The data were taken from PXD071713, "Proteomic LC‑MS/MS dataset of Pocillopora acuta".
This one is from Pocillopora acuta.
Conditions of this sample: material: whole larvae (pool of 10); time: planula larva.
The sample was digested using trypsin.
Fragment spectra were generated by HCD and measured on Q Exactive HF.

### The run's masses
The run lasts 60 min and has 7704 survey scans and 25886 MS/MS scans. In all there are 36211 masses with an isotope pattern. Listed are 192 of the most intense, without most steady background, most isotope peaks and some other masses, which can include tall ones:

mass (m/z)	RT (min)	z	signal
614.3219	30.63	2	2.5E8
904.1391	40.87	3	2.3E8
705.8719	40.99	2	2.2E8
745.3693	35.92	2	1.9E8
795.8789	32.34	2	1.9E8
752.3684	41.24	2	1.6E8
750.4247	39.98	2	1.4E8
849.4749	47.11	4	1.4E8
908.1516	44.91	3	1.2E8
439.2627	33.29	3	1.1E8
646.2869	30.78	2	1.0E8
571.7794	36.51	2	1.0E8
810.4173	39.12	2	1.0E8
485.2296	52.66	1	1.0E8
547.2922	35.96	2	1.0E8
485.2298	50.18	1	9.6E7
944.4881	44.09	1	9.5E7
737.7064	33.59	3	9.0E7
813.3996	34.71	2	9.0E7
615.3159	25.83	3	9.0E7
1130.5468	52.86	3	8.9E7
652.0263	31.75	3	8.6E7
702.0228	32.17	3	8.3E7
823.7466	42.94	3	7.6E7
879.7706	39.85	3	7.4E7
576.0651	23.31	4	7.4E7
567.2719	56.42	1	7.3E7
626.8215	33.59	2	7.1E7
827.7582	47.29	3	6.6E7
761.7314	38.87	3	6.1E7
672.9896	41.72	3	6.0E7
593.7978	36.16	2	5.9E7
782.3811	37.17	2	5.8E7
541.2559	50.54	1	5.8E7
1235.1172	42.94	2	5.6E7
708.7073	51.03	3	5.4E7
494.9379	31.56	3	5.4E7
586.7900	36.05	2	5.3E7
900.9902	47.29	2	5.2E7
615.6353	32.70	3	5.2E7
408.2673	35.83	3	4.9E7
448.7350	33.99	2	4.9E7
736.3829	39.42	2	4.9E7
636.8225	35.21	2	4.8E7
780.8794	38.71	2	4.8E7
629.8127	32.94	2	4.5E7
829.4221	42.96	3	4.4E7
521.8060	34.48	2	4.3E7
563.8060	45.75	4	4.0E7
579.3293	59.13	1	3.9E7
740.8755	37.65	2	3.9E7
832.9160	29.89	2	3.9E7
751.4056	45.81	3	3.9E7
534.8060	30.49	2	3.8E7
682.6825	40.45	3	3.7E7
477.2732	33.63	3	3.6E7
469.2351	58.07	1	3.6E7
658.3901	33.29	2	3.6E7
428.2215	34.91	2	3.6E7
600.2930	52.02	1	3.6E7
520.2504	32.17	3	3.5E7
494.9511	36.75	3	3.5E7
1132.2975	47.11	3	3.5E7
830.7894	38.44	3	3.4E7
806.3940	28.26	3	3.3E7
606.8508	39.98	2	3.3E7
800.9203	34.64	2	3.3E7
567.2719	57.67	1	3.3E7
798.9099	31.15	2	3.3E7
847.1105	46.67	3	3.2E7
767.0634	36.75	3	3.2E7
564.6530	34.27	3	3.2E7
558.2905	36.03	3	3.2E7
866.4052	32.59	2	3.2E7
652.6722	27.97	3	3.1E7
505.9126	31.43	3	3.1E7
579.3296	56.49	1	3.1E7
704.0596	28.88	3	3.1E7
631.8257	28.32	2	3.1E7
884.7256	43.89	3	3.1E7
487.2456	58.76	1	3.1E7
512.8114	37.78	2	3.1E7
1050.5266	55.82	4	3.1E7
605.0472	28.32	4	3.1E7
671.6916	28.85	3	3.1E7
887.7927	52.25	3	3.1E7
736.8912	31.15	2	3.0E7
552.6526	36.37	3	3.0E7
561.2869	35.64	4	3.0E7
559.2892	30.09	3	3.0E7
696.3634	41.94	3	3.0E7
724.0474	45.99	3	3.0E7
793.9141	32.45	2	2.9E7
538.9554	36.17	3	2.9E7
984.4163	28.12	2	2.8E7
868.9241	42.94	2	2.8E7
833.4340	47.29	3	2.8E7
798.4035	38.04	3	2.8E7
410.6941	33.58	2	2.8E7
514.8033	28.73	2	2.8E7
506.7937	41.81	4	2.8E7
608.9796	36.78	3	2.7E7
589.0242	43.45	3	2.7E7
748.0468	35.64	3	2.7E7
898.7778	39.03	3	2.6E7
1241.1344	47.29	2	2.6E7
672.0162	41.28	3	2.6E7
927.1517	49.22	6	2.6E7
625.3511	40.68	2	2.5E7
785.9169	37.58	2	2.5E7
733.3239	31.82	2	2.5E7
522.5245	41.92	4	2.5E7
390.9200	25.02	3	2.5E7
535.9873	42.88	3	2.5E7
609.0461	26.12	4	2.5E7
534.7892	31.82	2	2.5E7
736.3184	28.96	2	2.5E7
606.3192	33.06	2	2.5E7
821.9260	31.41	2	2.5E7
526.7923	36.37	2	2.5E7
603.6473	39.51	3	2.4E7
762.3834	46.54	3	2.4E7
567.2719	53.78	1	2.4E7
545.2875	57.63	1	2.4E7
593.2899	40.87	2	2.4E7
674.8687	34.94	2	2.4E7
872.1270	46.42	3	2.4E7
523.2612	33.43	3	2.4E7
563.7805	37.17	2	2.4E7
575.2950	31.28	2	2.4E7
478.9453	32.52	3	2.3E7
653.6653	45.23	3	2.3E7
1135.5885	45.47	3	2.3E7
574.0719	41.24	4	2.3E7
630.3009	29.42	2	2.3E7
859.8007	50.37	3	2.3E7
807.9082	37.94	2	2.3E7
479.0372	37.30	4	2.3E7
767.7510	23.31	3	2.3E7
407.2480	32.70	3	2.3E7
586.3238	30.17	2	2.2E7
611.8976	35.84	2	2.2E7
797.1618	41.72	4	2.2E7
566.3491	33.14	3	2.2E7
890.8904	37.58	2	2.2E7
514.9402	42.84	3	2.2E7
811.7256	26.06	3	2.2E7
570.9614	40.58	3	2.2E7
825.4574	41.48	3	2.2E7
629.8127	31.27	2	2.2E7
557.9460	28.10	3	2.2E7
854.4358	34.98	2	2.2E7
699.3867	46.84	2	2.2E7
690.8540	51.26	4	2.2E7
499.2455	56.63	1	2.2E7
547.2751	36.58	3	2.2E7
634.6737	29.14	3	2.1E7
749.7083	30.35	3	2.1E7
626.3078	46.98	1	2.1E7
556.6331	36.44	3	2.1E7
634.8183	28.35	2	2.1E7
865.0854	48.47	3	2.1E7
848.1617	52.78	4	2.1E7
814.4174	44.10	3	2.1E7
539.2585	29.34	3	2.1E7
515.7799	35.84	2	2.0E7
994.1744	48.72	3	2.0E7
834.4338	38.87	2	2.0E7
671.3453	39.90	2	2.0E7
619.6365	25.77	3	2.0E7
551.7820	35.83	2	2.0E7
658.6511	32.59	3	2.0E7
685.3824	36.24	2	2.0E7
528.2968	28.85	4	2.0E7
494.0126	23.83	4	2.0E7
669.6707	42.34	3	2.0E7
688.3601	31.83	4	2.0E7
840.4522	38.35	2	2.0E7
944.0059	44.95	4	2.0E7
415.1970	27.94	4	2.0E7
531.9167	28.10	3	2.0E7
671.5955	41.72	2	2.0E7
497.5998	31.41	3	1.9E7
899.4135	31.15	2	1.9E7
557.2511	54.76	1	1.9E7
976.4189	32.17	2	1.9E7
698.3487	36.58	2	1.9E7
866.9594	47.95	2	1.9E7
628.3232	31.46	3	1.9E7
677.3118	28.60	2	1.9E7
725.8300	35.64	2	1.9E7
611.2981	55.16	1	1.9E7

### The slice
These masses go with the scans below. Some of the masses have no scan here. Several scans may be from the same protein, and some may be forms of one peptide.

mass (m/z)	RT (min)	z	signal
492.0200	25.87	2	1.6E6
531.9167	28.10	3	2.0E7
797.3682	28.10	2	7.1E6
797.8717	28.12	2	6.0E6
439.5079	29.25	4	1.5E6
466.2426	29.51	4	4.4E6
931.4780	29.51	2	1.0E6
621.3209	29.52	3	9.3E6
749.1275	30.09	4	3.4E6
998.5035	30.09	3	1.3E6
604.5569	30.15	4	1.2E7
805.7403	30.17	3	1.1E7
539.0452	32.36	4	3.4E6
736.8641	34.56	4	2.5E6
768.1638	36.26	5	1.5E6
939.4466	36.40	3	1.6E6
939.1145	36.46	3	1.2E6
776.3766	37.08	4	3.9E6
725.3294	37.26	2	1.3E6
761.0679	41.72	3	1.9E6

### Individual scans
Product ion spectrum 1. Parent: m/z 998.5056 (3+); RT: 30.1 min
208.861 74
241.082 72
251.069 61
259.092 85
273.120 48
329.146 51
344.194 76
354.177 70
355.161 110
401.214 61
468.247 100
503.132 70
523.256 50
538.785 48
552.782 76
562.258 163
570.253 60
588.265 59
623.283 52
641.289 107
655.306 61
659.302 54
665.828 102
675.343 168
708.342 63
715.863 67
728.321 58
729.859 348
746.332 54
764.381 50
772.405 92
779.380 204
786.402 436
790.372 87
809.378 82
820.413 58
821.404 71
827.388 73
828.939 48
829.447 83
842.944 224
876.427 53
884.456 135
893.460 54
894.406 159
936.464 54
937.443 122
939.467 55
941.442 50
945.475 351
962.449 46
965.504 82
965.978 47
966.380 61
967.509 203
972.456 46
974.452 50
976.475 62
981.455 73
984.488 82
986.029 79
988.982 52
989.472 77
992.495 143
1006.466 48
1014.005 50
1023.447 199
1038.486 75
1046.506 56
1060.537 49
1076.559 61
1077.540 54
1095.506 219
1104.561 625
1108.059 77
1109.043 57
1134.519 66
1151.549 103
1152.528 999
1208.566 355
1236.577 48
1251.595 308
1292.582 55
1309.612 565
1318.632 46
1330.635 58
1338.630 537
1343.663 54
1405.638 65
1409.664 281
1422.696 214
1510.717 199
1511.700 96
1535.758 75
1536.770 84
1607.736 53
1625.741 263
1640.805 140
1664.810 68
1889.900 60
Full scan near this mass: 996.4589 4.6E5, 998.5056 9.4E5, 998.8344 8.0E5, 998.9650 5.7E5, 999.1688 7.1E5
Peptide: TGTYRQLFHPEQLITGKEDAANNYAR
Probability correct: 0.90
Protein: Tubulin alpha chain (PMEA_00015541, A0AAU9X299, Pocillopora meandrina)
Peak annotations:
mz,ion
523.256,y4
708.342,y6
779.380,y7
894.406,y8
1023.447,y9
1151.549,y10
1208.566,y11
1309.612,y12
655.306,y12²⁺
1422.696,y13
1535.758,y14
945.475,y17²⁺
1014.005,y18²⁺
354.177,b6²⁺
967.509,b8
1104.561,b9
552.782,b9²⁺
1330.635,b11
665.828,b11²⁺
729.859,b12²⁺
786.402,b13²⁺
842.944,b14²⁺
893.460,b15²⁺
986.029,b17²⁺
1108.059,b19²⁺
1134.519,y10-NH3
1292.582,y12-NH3
936.464,y17-H2O²⁺
562.258,b5-NH3
884.456,b15-H2O²⁺
1076.559,a9
992.495,precursor-H2O³⁺
355.161,int PEQ
468.247,int PEQL
1536.770,y14 isotope

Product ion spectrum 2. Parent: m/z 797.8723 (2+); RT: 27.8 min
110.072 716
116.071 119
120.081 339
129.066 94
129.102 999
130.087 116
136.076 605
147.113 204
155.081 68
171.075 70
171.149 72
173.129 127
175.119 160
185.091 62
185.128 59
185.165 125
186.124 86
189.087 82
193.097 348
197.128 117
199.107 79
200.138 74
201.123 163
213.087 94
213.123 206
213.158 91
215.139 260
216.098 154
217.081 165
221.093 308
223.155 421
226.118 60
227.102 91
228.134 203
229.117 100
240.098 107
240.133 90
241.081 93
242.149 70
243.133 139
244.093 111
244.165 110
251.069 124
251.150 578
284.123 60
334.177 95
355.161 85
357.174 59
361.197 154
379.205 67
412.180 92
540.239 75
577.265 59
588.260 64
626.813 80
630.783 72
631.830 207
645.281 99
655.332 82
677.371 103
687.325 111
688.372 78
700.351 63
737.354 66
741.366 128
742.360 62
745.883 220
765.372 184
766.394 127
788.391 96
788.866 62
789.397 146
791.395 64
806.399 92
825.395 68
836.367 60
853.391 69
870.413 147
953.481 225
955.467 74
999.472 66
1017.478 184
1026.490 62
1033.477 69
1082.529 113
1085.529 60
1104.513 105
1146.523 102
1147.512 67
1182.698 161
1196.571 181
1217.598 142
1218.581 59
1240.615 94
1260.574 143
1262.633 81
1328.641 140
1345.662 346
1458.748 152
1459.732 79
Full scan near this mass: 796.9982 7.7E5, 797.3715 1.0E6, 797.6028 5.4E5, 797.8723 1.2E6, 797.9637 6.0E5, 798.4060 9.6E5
Peptide: GYLNEFEQM[Oxidation]YRK as its M+1 isotope
Probability correct: 0.99
Protein: Uncharacterized protein (pdam_00001018, A0A3M6T619, Pocillopora damicornis)
Peak annotations:
mz,ion
147.113,y1
741.366,y5
870.413,y6
1017.478,y7
1146.523,y8
1260.574,y9
630.783,y9²⁺
687.325,y10²⁺
221.093,b2
334.177,b3
577.265,b5
129.102,y1-H2O
130.087,y1-NH3
677.371,y5-CH4SO
853.391,y6-NH3
953.481,y7-CH4SO
999.472,y7-H2O
1082.529,y8-CH4SO
1196.571,y9-CH4SO
655.332,y10-CH4SO²⁺
193.097,a2
765.372,precursor-CH4SO²⁺
788.866,precursor-NH3²⁺
357.174,int LNE
120.081,imm F
136.076,imm Y

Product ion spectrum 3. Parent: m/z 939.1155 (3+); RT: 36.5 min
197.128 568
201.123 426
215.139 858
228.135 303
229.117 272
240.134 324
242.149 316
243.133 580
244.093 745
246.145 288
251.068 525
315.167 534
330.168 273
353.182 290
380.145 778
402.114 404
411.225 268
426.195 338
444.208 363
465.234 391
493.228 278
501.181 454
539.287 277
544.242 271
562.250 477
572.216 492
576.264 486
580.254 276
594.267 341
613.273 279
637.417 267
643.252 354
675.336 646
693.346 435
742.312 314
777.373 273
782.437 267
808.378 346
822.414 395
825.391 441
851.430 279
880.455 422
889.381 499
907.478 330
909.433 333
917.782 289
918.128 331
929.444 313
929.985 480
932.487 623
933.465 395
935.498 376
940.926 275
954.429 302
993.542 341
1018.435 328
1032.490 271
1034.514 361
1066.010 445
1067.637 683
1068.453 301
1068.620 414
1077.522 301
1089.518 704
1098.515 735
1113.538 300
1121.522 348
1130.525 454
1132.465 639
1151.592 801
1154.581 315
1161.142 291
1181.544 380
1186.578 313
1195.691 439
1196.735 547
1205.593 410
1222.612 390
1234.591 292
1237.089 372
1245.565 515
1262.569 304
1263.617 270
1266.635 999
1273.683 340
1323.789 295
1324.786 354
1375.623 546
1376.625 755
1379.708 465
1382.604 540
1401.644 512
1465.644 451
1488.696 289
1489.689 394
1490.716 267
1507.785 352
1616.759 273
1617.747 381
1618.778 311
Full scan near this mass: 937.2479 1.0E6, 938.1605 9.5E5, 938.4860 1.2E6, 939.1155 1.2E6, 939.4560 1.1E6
Peptide: AGDVTIQHISEAKGYLNEFEQM[Oxidation]YR
Probability correct: 0.99
Protein: Uncharacterized protein (pdam_00001018, A0A3M6T619, Pocillopora damicornis)
Peak annotations:
mz,ion
613.273,y4
742.312,y5
889.381,y6
1018.435,y7
1132.465,y8
1245.565,y9
1465.644,y11
940.926,y15²⁺
1066.010,y17²⁺
1186.578,y19²⁺
1237.089,y20²⁺
244.093,b3
444.208,b5
822.414,b8
935.498,b9
1151.592,b11
1222.612,b12
825.391,y6-CH4SO
954.429,y7-CH4SO
1401.644,y11-CH4SO
1121.522,y18-NH3²⁺
1154.581,y19-CH4SO²⁺
426.195,b5-H2O
539.287,b6-H2O
1205.593,b12-NH3
777.373,b15-NH3²⁺
917.782,precursor-CH4SO³⁺
330.168,int ISE

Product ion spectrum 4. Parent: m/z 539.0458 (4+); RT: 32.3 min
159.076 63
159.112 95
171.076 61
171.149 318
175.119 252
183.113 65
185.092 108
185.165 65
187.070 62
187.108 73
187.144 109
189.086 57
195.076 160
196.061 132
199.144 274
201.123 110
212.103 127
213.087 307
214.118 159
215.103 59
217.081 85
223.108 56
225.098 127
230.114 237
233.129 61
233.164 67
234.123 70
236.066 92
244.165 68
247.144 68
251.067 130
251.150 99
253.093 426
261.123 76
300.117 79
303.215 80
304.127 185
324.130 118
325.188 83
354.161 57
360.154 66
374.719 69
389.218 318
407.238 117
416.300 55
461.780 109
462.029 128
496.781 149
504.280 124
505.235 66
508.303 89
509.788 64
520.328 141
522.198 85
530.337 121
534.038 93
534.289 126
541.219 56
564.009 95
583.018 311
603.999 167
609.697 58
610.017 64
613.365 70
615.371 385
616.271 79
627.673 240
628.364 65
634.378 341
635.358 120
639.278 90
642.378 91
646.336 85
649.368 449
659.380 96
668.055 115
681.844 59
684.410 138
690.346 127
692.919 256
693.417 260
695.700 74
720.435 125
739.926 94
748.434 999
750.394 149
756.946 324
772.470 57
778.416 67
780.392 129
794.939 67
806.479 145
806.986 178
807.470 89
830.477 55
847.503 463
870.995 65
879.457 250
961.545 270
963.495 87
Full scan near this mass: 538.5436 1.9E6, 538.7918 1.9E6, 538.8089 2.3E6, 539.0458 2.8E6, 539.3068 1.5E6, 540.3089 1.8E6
Peptide: DHASEVQTLRLEIENLKR as its M+2 isotope
Probability correct: 0.99
Protein: Uncharacterized protein (pdam_00001018, A0A3M6T619, Pocillopora damicornis)
Peak annotations:
mz,ion
175.119,y1
303.215,y2
416.300,y3
530.337,y4
659.380,y5
772.470,y6
692.919,y11²⁺
756.946,y12²⁺
806.479,y13²⁺
870.995,y14²⁺
610.017,y15³⁺
509.788,y17⁴⁺
253.093,b2
324.130,b3
639.278,b6
690.346,b12²⁺
684.410,y11-NH3²⁺
748.434,y12-NH3²⁺
522.198,b5-H2O
681.844,b12-NH3²⁺
225.098,a2
534.038,precursor-H2O⁴⁺
534.289,precursor-NH3⁴⁺
693.417,y11²⁺ isotope
806.986,y13²⁺ isotope

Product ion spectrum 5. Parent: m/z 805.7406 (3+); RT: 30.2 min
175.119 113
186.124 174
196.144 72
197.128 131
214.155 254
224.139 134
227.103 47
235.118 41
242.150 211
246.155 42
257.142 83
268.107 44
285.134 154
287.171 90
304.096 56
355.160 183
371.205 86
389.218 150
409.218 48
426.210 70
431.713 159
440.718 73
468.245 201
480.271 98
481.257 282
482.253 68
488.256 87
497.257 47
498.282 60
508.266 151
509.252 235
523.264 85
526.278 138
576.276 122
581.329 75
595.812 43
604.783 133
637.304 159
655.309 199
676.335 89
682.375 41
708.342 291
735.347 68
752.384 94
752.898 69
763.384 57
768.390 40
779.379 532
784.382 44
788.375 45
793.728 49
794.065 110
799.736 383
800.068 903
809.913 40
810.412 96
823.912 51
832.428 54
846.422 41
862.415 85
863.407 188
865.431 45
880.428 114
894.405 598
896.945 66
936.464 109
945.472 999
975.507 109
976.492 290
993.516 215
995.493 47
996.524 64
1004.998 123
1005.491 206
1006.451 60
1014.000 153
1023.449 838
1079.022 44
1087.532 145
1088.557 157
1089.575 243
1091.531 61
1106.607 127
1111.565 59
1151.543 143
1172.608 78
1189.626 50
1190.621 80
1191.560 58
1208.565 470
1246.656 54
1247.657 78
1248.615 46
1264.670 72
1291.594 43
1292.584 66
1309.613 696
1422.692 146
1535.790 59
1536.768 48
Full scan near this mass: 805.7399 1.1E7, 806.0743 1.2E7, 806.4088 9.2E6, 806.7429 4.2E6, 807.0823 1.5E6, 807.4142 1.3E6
Compared with scan 1, the neutral mass is about 578.29 Da lighter. Shared peaks include that scan's y10, y11, y12, y12²⁺, y13, y14, y17²⁺ and y18²⁺. Moved by the same mass, divided by the ion's charge: scan 1's b8 to 389.218 (b3 here), b9 to 526.278 (b4 here), b12²⁺ to 440.718 (b7²⁺ here), b13²⁺ to 497.257 (b8²⁺ here).
Peptide: QLFHPEQLITGKEDAANNYAR
Probability correct: 0.99
Protein: Tubulin alpha chain (PMEA_00015541, A0AAU9X299, Pocillopora meandrina)
Peak annotations:
mz,ion
175.119,y1
246.155,y2
409.218,y3
523.264,y4
637.304,y5
708.342,y6
779.379,y7
894.405,y8
1023.449,y9
1151.543,y10
576.276,y10²⁺
1208.565,y11
604.783,y11²⁺
1309.613,y12
655.309,y12²⁺
1422.692,y13
1535.790,y14
768.390,y14²⁺
832.428,y15²⁺
896.945,y16²⁺
945.472,y17²⁺
1014.000,y18²⁺
676.335,y18³⁺
1087.532,y19²⁺
242.150,b2
389.218,b3
526.278,b4
880.428,b7
440.718,b7²⁺
993.516,b8
497.257,b8²⁺
1106.607,b9
1264.670,b11
1291.594,y12-H2O
1292.584,y12-NH3
823.912,y15-NH3²⁺
936.464,y17-H2O²⁺
1004.998,y18-H2O²⁺
1005.491,y18-NH3²⁺
1079.022,y19-NH3²⁺
224.139,b2-H2O
371.205,b3-H2O
508.266,b4-H2O
509.252,b4-NH3
735.347,b6-NH3
862.415,b7-H2O
863.407,b7-NH3
431.713,b7-H2O²⁺
975.507,b8-H2O
976.492,b8-NH3
488.256,b8-H2O²⁺
1089.575,b9-NH3
1189.626,b10-H2O
1190.621,b10-NH3
595.812,b10-NH3²⁺
1246.656,b11-H2O
752.898,b13-NH3²⁺
809.913,b14-H2O²⁺
810.412,b14-NH3²⁺
995.493,b18-NH3²⁺
214.155,a2
498.282,a4
799.736,precursor-H2O³⁺
800.068,precursor-NH3³⁺
186.124,int GK
227.103,int PE
235.118,int HP
285.134,int FH
287.171,int TGK
355.160,int PEQ
468.245,int PEQL
581.329,int PEQLI
682.375,int PEQLIT
1247.657,b11-H2O isotope

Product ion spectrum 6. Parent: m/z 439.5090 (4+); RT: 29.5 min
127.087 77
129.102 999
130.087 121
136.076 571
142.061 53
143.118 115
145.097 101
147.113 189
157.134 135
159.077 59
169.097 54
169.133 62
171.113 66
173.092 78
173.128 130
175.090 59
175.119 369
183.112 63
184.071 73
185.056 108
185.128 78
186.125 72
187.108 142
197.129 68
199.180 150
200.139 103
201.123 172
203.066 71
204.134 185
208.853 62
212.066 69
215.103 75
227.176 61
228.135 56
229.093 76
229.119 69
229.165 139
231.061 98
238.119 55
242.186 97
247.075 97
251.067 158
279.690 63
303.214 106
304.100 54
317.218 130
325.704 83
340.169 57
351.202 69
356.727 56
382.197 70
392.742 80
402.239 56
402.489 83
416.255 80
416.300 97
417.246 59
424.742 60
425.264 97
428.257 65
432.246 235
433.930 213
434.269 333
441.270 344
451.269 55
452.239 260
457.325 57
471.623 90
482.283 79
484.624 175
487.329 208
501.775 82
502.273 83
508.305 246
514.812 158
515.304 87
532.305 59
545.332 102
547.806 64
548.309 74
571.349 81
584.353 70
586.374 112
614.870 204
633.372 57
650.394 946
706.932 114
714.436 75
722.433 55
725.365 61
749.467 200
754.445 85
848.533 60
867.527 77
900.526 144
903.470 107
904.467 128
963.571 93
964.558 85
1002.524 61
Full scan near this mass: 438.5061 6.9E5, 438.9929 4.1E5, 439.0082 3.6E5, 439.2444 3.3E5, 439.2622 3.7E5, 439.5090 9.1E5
Peptide: NNIIASLKADKVALQR as its M+1 isotope
Probability correct: 0.45
Also possible: N[Deamidated]NIIASLKADKVALQR (0.25); NN[Deamidated]IIASLKADKVALQR (0.20)
Deamidation and a 13C precursor both add about 1 Da.
Protein: Uncharacterized protein (pdam_00001018, A0A3M6T619, Pocillopora damicornis)
Peak annotations, assuming the first:
mz,ion
175.119,y1
416.255,y3
900.526,y8
514.812,y9²⁺
571.349,y10²⁺
614.870,y11²⁺
650.394,y12²⁺
433.930,y12³⁺
706.932,y13²⁺
471.623,y13³⁺
229.093,b2
484.624,b14³⁺
212.066,b2-NH3
Further peaks fit a co-eluting peptide: IKKPDLTAVNELDLGK, charge 4, m/z 439.26; its peaks: y1 147.113, y2 204.134, b2 242.186, y3 317.218, y4 432.246, y5 545.332, b8 867.527

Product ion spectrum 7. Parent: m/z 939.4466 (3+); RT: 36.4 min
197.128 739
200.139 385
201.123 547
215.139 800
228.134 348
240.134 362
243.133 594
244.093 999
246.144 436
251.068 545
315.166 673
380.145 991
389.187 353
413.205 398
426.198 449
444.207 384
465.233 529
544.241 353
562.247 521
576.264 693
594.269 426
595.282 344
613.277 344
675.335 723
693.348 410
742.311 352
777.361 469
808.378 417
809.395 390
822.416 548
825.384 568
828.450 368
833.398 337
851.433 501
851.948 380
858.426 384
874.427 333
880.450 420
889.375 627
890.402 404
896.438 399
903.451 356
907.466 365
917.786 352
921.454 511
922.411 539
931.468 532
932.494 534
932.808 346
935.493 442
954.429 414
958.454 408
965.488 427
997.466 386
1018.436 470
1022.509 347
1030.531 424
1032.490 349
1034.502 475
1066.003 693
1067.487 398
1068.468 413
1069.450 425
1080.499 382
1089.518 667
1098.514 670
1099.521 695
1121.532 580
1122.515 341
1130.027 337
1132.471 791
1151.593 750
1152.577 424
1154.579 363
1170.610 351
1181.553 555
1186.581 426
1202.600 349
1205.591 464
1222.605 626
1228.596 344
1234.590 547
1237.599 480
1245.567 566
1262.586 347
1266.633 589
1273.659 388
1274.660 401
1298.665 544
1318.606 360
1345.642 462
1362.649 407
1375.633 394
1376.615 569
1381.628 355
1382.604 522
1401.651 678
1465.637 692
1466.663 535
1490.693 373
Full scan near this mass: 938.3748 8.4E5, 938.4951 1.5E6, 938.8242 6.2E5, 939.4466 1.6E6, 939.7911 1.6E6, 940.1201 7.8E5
Peptide: AGDVTIQHISEAKGYLNEFEQM[Oxidation]YR as its M+1 isotope
Probability correct: 0.99
Protein: Uncharacterized protein (pdam_00001018, A0A3M6T619, Pocillopora damicornis)
Peak annotations:
mz,ion
613.277,y4
742.311,y5
889.375,y6
1018.436,y7
1132.471,y8
1245.567,y9
1465.637,y11
997.466,y16²⁺
1066.003,y17²⁺
1130.027,y18²⁺
1186.581,y19²⁺
244.093,b3
444.207,b5
822.416,b8
935.493,b9
1022.509,b10
1222.605,b12
825.384,y6-CH4SO
954.429,y7-CH4SO
1068.468,y8-CH4SO
1181.553,y9-CH4SO
1401.651,y11-CH4SO
1121.532,y18-NH3²⁺
1228.596,y20-NH3²⁺
426.198,b5-H2O
1205.591,b12-NH3
917.786,precursor-CH4SO³⁺

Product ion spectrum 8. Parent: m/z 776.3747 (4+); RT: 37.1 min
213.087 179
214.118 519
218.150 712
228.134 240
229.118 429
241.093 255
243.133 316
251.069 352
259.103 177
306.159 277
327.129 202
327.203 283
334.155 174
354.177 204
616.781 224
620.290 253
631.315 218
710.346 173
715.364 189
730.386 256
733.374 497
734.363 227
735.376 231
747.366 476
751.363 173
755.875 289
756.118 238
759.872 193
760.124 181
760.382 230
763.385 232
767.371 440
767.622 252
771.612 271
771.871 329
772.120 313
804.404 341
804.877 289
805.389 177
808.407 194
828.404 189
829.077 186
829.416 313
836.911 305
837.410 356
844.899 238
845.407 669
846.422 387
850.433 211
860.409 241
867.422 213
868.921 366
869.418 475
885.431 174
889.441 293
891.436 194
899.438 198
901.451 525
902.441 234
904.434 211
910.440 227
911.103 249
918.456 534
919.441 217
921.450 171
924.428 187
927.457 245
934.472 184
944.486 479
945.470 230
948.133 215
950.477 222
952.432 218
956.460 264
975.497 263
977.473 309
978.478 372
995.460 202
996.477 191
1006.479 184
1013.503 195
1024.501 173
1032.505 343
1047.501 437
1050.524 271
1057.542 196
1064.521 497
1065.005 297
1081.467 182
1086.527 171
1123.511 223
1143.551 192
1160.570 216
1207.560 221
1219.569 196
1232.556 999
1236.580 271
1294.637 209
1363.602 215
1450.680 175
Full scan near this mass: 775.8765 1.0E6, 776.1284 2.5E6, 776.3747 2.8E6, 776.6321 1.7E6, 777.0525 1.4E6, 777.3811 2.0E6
Peptide: NGSLEDHIEQLKQDLSQSEM[Oxidation]RAEVEAK as its M+2 isotope
Probability correct: 0.85
Protein: Uncharacterized protein (pdam_00001018, A0A3M6T619, Pocillopora damicornis)
Peak annotations:
mz,ion
218.150,y2
747.366,y13²⁺
804.877,y14²⁺
868.921,y15²⁺
829.077,y21³⁺
867.422,y22³⁺
910.440,y23³⁺
948.133,y24³⁺
259.103,b3
995.460,b9
1123.511,b10
1236.580,b11
904.434,b16²⁺
1363.602,y12-NH3
715.364,y13-CH4SO²⁺
836.911,y15-CH4SO²⁺
860.409,y15-NH3²⁺
924.428,y16-NH3²⁺
241.093,b3-H2O
354.177,b4-H2O
1219.569,b11-NH3
759.872,precursor-CH4SO⁴⁺
771.612,precursor-NH3⁴⁺
760.124,precursor-CH4SO⁴⁺ isotope
760.382,precursor-CH4SO⁴⁺ 2nd isotope
829.416,y21³⁺ isotope
837.410,y15-CH4SO²⁺ isotope
869.418,y15²⁺ isotope

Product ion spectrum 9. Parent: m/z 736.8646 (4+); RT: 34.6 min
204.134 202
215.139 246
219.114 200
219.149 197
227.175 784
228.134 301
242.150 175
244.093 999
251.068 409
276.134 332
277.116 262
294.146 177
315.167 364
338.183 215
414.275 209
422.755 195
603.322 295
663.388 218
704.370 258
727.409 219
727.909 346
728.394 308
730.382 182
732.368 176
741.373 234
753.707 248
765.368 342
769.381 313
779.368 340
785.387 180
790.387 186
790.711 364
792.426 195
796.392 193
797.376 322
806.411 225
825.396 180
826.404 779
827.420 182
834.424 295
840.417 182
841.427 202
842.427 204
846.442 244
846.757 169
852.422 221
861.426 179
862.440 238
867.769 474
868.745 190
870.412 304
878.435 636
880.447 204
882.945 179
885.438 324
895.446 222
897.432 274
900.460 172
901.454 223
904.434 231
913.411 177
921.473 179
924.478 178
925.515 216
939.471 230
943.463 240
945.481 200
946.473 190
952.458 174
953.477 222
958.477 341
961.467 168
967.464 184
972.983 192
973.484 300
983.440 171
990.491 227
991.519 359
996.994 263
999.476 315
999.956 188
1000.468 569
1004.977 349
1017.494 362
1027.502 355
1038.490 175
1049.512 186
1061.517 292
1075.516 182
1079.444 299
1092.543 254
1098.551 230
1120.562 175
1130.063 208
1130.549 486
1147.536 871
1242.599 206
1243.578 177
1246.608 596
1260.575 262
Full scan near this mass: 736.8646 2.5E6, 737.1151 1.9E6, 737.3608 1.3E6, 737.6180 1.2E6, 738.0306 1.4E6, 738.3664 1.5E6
Peptide: AGDVTIQHISEAKGYLNEFEQM[Oxidation]YRK as its M+1 isotope
Probability correct: 0.99
Protein: Uncharacterized protein (pdam_00001018, A0A3M6T619, Pocillopora damicornis)
Peak annotations:
mz,ion
741.373,y5
870.412,y6
1017.494,y7
1260.575,y9
797.376,y12²⁺
861.426,y13²⁺
961.467,y15²⁺
1004.977,y16²⁺
1061.517,y17²⁺
1130.063,y18²⁺
753.707,y18³⁺
796.392,y19³⁺
867.769,y21³⁺
244.093,b3
704.370,b14²⁺
842.427,b16²⁺
999.476,y7-H2O
1000.468,y7-NH3
852.422,y13-H2O²⁺
952.458,y15-H2O²⁺
972.983,y16-CH4SO²⁺
732.368,precursor-NH3⁴⁺
338.183,int HIS
973.484,y16-CH4SO²⁺ isotope

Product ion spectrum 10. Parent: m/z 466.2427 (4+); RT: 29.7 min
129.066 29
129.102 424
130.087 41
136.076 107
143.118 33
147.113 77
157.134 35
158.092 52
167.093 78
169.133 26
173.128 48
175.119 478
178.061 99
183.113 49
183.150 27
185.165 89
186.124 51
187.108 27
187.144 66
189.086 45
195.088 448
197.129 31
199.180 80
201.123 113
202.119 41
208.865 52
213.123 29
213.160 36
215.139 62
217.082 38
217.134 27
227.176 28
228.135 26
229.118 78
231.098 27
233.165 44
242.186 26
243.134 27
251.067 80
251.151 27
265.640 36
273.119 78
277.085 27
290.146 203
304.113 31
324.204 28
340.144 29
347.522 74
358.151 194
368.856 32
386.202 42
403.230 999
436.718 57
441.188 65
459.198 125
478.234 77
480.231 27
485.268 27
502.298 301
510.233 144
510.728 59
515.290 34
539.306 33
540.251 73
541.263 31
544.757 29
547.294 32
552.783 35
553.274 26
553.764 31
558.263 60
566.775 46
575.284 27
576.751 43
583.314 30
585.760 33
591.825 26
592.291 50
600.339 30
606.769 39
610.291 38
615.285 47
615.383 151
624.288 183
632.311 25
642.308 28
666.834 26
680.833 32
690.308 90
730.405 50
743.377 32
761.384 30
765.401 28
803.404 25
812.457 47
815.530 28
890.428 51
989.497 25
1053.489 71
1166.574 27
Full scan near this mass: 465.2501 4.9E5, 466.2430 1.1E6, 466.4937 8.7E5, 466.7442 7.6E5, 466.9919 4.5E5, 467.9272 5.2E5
Peptide: GHYTVGKEM[Oxidation]IDLVLDR
Probability correct: 0.99
Protein: Tubulin alpha chain (PMEA_00015541, A0AAU9X299, Pocillopora meandrina)
Peak annotations:
mz,ion
175.119,y1
290.146,y2
403.230,y3
202.119,y3²⁺
502.298,y4
615.383,y5
730.405,y6
195.088,b2
358.151,b3
459.198,b4
558.263,b5
615.285,b6
743.377,b7
436.718,b8²⁺
510.233,b9²⁺
566.775,b10²⁺
624.288,b11²⁺
680.833,b12²⁺
158.092,y1-NH3
273.119,y2-NH3
386.202,y3-NH3
485.268,y4-NH3
340.144,b3-H2O
441.188,b4-H2O
540.251,b5-H2O
167.093,a2
173.128,int TV-CO
183.113,int TV-H2O
185.165,int LV-CO
186.124,int GK
201.123,int TV
213.160,int LV
229.118,int ID
277.085,int EM[Oxidation]
136.076,imm Y

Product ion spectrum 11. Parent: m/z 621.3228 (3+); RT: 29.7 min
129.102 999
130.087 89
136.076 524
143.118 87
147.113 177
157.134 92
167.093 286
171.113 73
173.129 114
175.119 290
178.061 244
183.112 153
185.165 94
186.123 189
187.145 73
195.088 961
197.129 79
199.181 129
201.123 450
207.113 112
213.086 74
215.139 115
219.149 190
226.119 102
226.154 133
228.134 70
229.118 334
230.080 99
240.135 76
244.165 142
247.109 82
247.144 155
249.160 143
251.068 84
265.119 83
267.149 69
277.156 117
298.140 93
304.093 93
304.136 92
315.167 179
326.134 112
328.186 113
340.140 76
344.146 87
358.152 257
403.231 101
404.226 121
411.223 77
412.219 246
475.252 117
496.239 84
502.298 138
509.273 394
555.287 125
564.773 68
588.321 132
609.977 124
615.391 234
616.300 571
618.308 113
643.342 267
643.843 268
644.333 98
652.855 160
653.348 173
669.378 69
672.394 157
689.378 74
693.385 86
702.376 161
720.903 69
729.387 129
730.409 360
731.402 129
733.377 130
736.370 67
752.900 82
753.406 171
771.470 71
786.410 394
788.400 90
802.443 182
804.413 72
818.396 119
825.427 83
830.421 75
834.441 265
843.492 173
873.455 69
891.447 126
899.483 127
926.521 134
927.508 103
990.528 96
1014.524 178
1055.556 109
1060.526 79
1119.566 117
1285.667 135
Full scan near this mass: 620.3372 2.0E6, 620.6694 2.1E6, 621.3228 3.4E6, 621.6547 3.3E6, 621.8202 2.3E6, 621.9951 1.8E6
Same neutral mass as scan 10, in a different charge state and at about the same time. The peaks in common include that scan's b2, b3, y1, y3, y4, y5 and y6.
Peptide: GHYTVGKEM[Oxidation]IDLVLDR
Probability correct: 0.99
Protein: Tubulin alpha chain (PMEA_00015541, A0AAU9X299, Pocillopora meandrina)
Peak annotations:
mz,ion
175.119,y1
403.231,y3
502.298,y4
615.391,y5
730.409,y6
843.492,y7
990.528,y8
1119.566,y9
652.855,y11²⁺
702.376,y12²⁺
752.900,y13²⁺
834.441,y14²⁺
195.088,b2
358.152,b3
643.843,y11-H2O²⁺
644.333,y11-NH3²⁺
693.385,y12-H2O²⁺
720.903,y13-CH4SO²⁺
802.443,y14-CH4SO²⁺
825.427,y14-H2O²⁺
340.140,b3-H2O
167.093,a2
315.167,int GKE
328.186,int DLV
136.076,imm Y

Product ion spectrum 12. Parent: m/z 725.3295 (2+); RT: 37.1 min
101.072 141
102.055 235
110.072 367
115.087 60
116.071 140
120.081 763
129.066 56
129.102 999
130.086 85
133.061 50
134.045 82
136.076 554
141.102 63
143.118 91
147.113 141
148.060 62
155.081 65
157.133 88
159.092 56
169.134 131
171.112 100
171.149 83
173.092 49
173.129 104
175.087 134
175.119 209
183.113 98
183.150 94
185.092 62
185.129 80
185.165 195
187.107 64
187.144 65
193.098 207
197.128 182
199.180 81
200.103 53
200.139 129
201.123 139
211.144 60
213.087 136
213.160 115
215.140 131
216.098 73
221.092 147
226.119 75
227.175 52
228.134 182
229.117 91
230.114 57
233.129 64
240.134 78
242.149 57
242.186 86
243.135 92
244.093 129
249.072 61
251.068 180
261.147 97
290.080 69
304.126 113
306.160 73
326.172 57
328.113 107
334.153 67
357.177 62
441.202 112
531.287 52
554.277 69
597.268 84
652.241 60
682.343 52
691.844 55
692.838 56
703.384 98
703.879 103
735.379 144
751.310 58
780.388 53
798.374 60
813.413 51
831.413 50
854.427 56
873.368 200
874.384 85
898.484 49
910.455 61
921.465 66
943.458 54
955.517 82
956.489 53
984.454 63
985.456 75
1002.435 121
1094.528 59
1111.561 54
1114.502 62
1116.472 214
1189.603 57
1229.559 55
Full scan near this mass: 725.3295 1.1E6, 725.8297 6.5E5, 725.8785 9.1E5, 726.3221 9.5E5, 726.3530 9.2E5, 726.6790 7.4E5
Peptide: GYLNEFEQMYR
Probability correct: 0.90
Protein: Uncharacterized protein (pdam_00001018, A0A3M6T619, Pocillopora damicornis)
Peak annotations:
mz,ion
175.119,y1
1002.435,y7
1116.472,y8
1229.559,y9
221.092,b2
193.098,a2
101.072,imm Q
102.055,imm E
120.081,imm F
136.076,imm Y

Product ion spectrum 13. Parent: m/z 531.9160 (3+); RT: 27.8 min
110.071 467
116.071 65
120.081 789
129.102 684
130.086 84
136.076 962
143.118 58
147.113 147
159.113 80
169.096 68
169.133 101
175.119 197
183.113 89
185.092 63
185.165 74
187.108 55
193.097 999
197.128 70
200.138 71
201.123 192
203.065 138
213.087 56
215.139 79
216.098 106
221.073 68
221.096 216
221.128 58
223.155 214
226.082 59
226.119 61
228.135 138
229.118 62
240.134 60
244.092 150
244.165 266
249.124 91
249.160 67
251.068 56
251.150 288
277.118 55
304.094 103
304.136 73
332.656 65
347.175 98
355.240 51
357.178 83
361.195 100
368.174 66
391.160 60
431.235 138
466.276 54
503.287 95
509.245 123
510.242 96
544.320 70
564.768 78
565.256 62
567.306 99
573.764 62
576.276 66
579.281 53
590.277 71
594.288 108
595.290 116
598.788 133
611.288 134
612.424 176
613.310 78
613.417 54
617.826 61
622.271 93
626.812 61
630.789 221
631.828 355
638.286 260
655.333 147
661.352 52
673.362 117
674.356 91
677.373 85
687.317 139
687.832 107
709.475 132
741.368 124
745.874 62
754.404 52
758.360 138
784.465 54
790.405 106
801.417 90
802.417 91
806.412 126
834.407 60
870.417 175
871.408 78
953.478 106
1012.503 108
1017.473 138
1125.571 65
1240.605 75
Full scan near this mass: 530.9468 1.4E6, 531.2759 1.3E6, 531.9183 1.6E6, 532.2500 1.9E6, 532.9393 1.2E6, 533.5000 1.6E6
Peptide: GYLNEFEQM[Oxidation]YRK
Probability correct: 0.99
Protein: Uncharacterized protein (pdam_00001018, A0A3M6T619, Pocillopora damicornis)
Peak annotations:
mz,ion
147.113,y1
466.276,y3
613.310,y4
741.368,y5
870.417,y6
1017.473,y7
509.245,y7²⁺
573.764,y8²⁺
630.789,y9²⁺
687.317,y10²⁺
221.096,b2
129.102,y1-H2O
130.086,y1-NH3
677.373,y5-CH4SO
806.412,y6-CH4SO
953.478,y7-CH4SO
564.768,y8-H2O²⁺
565.256,y8-NH3²⁺
598.788,y9-CH4SO²⁺
622.271,y9-NH3²⁺
655.333,y10-CH4SO²⁺
193.097,a2
357.178,int LNE
391.160,int NEF
120.081,imm F
136.076,imm Y

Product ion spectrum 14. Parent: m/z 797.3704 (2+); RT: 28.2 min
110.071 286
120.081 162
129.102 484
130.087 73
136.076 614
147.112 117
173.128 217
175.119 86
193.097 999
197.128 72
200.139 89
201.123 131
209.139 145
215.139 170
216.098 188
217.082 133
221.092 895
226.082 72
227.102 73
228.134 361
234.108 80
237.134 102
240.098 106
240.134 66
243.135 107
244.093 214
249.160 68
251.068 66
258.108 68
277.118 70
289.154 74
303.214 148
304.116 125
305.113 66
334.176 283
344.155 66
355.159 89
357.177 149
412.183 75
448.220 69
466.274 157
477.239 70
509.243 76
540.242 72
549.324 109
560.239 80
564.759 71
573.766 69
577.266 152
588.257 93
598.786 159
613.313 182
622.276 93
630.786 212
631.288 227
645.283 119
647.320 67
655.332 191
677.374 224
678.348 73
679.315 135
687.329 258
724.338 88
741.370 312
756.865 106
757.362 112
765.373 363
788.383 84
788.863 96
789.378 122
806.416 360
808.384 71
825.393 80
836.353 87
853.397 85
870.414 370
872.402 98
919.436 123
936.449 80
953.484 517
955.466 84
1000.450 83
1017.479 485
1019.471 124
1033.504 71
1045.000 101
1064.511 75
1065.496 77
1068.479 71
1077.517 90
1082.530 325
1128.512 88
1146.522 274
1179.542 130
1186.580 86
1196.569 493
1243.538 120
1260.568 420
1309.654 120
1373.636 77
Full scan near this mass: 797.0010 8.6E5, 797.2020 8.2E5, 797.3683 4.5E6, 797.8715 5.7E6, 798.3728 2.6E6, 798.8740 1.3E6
The same neutral mass as scan 13, at another charge and at about the same time. Shared peaks include that scan's y4, y5, y6, y7, y7²⁺, y8²⁺, y9²⁺ and y10²⁺.
Peptide: GYLNEFEQM[Oxidation]YRK
Probability correct: 0.99
Protein: Uncharacterized protein (pdam_00001018, A0A3M6T619, Pocillopora damicornis)
Peak annotations:
mz,ion
147.112,y1
303.214,y2
466.274,y3
613.313,y4
741.370,y5
870.414,y6
1017.479,y7
509.243,y7²⁺
1146.522,y8
573.766,y8²⁺
1260.568,y9
630.786,y9²⁺
687.329,y10²⁺
221.092,b2
334.176,b3
448.220,b4
577.266,b5
129.102,y1-H2O
130.087,y1-NH3
677.374,y5-CH4SO
806.416,y6-CH4SO
953.484,y7-CH4SO
1000.450,y7-NH3
1082.530,y8-CH4SO
1128.512,y8-H2O
564.759,y8-H2O²⁺
1196.569,y9-CH4SO
1243.538,y9-NH3
598.786,y9-CH4SO²⁺
622.276,y9-NH3²⁺
1309.654,y10-CH4SO
655.332,y10-CH4SO²⁺
560.239,b5-NH3
836.353,b7-NH3
193.097,a2
765.373,precursor-CH4SO²⁺
788.863,precursor-NH3²⁺
200.139,int LN-CO
216.098,int NE-CO
226.082,int NE-H2O
228.134,int LN
240.098,int EQ-H2O
244.093,int NE
258.108,int EQ
277.118,int EF
357.177,int LNE
120.081,imm F
136.076,imm Y
631.288,y9²⁺ isotope

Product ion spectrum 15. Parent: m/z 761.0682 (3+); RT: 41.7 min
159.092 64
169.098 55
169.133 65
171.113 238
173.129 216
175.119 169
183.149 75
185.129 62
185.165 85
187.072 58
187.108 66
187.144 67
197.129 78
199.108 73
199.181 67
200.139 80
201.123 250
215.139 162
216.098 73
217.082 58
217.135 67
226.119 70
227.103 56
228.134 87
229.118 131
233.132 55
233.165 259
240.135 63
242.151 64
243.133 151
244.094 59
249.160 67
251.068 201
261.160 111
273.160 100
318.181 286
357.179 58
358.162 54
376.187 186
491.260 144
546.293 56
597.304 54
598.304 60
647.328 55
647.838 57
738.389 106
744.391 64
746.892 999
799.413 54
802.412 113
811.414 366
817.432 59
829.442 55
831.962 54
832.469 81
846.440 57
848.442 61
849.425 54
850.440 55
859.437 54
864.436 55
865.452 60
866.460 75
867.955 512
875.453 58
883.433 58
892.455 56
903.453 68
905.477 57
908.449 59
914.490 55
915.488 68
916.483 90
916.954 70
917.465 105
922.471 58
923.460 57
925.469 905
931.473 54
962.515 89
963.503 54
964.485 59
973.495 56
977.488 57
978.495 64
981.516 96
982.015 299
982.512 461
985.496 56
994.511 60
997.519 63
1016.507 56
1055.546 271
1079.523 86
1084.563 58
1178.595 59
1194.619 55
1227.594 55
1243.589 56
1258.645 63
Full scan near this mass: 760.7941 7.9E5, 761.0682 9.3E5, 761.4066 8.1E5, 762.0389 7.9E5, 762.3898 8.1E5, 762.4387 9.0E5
Peptide: AVFIDLEPTVVDEVRTGTYR as its M+1 isotope
Probability correct: 0.99
Protein: Tubulin alpha chain (PMEA_00015541, A0AAU9X299, Pocillopora meandrina)
Peak annotations:
mz,ion
175.119,y1
597.304,y5
981.516,y8
491.260,y8²⁺
598.304,y10²⁺
647.838,y11²⁺
746.892,y13²⁺
811.414,y14²⁺
867.955,y15²⁺
925.469,y16²⁺
982.015,y17²⁺
1055.546,y18²⁺
171.113,b2
318.181,b3
546.293,b5
963.503,y8-H2O
964.485,y8-NH3
802.412,y14-H2O²⁺
859.437,y15-NH3²⁺
916.954,y16-NH3²⁺
973.495,y17-NH3²⁺
173.129,int TV-CO
199.108,int PT
201.123,int TV
215.139,int LE-CO
227.103,int EP
229.118,int ID
233.165,int FI-CO
243.133,int LE
261.160,int FI
358.162,int DLE
376.187,int FID
982.512,y17²⁺ isotope

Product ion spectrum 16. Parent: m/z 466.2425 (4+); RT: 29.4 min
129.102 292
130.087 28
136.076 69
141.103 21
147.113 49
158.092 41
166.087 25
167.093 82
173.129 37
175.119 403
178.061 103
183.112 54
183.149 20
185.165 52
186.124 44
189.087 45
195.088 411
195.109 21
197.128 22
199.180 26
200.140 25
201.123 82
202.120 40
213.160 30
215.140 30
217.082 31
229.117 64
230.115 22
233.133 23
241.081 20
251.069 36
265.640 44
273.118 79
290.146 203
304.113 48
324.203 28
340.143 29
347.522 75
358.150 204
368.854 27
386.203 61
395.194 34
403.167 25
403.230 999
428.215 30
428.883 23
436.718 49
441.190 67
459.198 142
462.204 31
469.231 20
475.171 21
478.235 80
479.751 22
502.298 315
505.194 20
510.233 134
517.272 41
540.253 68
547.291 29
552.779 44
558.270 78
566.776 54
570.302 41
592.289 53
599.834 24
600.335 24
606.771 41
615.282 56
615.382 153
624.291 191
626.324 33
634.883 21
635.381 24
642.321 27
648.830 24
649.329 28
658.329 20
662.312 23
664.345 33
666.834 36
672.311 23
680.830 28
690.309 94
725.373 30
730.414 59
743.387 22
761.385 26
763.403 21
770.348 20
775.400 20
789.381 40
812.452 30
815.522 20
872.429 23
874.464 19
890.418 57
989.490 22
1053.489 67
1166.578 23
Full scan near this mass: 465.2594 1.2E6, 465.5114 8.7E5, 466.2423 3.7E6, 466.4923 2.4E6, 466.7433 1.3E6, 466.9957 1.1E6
Same precursor as scan 10 and at about the same time. Shared peaks include scan 10's b12²⁺, y1, y2, y3, y3²⁺, y4, y5 and y6.
Peptide: GHYTVGKEM[Oxidation]IDLVLDR
Probability correct: 0.99
Protein: Tubulin alpha chain (PMEA_00015541, A0AAU9X299, Pocillopora meandrina)
Peak annotations:
mz,ion
175.119,y1
290.146,y2
403.230,y3
202.120,y3²⁺
502.298,y4
615.382,y5
730.414,y6
195.088,b2
358.150,b3
459.198,b4
558.270,b5
615.282,b6
743.387,b7
872.429,b8
436.718,b8²⁺
510.233,b9²⁺
566.776,b10²⁺
624.291,b11²⁺
680.830,b12²⁺
158.092,y1-NH3
273.118,y2-NH3
386.203,y3-NH3
340.143,b3-H2O
441.190,b4-H2O
540.253,b5-H2O
725.373,b7-H2O
672.311,b12-NH3²⁺
167.093,a2
173.129,int TV-CO
183.112,int TV-H2O
185.165,int LV-CO
186.124,int GK
201.123,int TV
213.160,int LV
229.117,int ID
462.204,int GKEM[Oxidation]
505.194,int EM[Oxidation]ID
136.076,imm Y

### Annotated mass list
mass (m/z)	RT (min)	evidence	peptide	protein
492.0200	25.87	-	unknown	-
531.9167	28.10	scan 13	GYLNEFEQM[Oxidation]YRK	Uncharacterized protein (A0A3M6T619)
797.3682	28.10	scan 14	GYLNEFEQM[Oxidation]YRK	Uncharacterized protein (A0A3M6T619)
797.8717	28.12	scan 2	GYLNEFEQM[Oxidation]YRK as its M+1 isotope	Uncharacterized protein (A0A3M6T619)
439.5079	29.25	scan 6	NNIIASLKADKVALQR as its M+1 isotope (uncertain)	Uncharacterized protein (A0A3M6T619)
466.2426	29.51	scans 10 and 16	GHYTVGKEM[Oxidation]IDLVLDR	Tubulin alpha chain (A0AAU9X299)
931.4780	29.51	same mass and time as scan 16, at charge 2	GHYTVGKEM[Oxidation]IDLVLDR	Tubulin alpha chain (A0AAU9X299)
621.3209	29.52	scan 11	GHYTVGKEM[Oxidation]IDLVLDR	Tubulin alpha chain (A0AAU9X299)
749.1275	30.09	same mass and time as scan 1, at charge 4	TGTYRQLFHPEQLITGKEDAANNYAR	Tubulin alpha chain (A0AAU9X299)
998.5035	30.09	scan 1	TGTYRQLFHPEQLITGKEDAANNYAR	Tubulin alpha chain (A0AAU9X299)
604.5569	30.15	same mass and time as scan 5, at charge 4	QLFHPEQLITGKEDAANNYAR	Tubulin alpha chain (A0AAU9X299)
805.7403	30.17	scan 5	QLFHPEQLITGKEDAANNYAR	Tubulin alpha chain (A0AAU9X299)
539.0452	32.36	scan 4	DHASEVQTLRLEIENLKR as its M+2 isotope	Uncharacterized protein (A0A3M6T619)
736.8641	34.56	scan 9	AGDVTIQHISEAKGYLNEFEQM[Oxidation]YRK as its M+1 isotope	Uncharacterized protein (A0A3M6T619)
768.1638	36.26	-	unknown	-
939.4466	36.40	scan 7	AGDVTIQHISEAKGYLNEFEQM[Oxidation]YR as its M+1 isotope	Uncharacterized protein (A0A3M6T619)
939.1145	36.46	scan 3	AGDVTIQHISEAKGYLNEFEQM[Oxidation]YR	Uncharacterized protein (A0A3M6T619)
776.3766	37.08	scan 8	NGSLEDHIEQLKQDLSQSEM[Oxidation]RAEVEAK as its M+2 isotope	Uncharacterized protein (A0A3M6T619)
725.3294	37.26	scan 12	GYLNEFEQMYR	Uncharacterized protein (A0A3M6T619)
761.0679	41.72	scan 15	AVFIDLEPTVVDEVRTGTYR as its M+1 isotope	Tubulin alpha chain (A0AAU9X299)

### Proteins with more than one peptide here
- Scans 1, 5, 10, 11, 15 and 16: 4 peptides of Tubulin alpha chain (PMEA_00015541, A0AAU9X299, Pocillopora meandrina). These scans cover residues 30-70 and 504-519 of its 849 residues.
- Scans 2, 3, 4, 6, 7, 8, 9, 12, 13 and 14: 7 peptides of Uncharacterized protein (pdam_00001018, A0A3M6T619, Pocillopora damicornis). These scans cover residues 37-61, 72-89, 137-152 and 308-334 of its 2782 residues.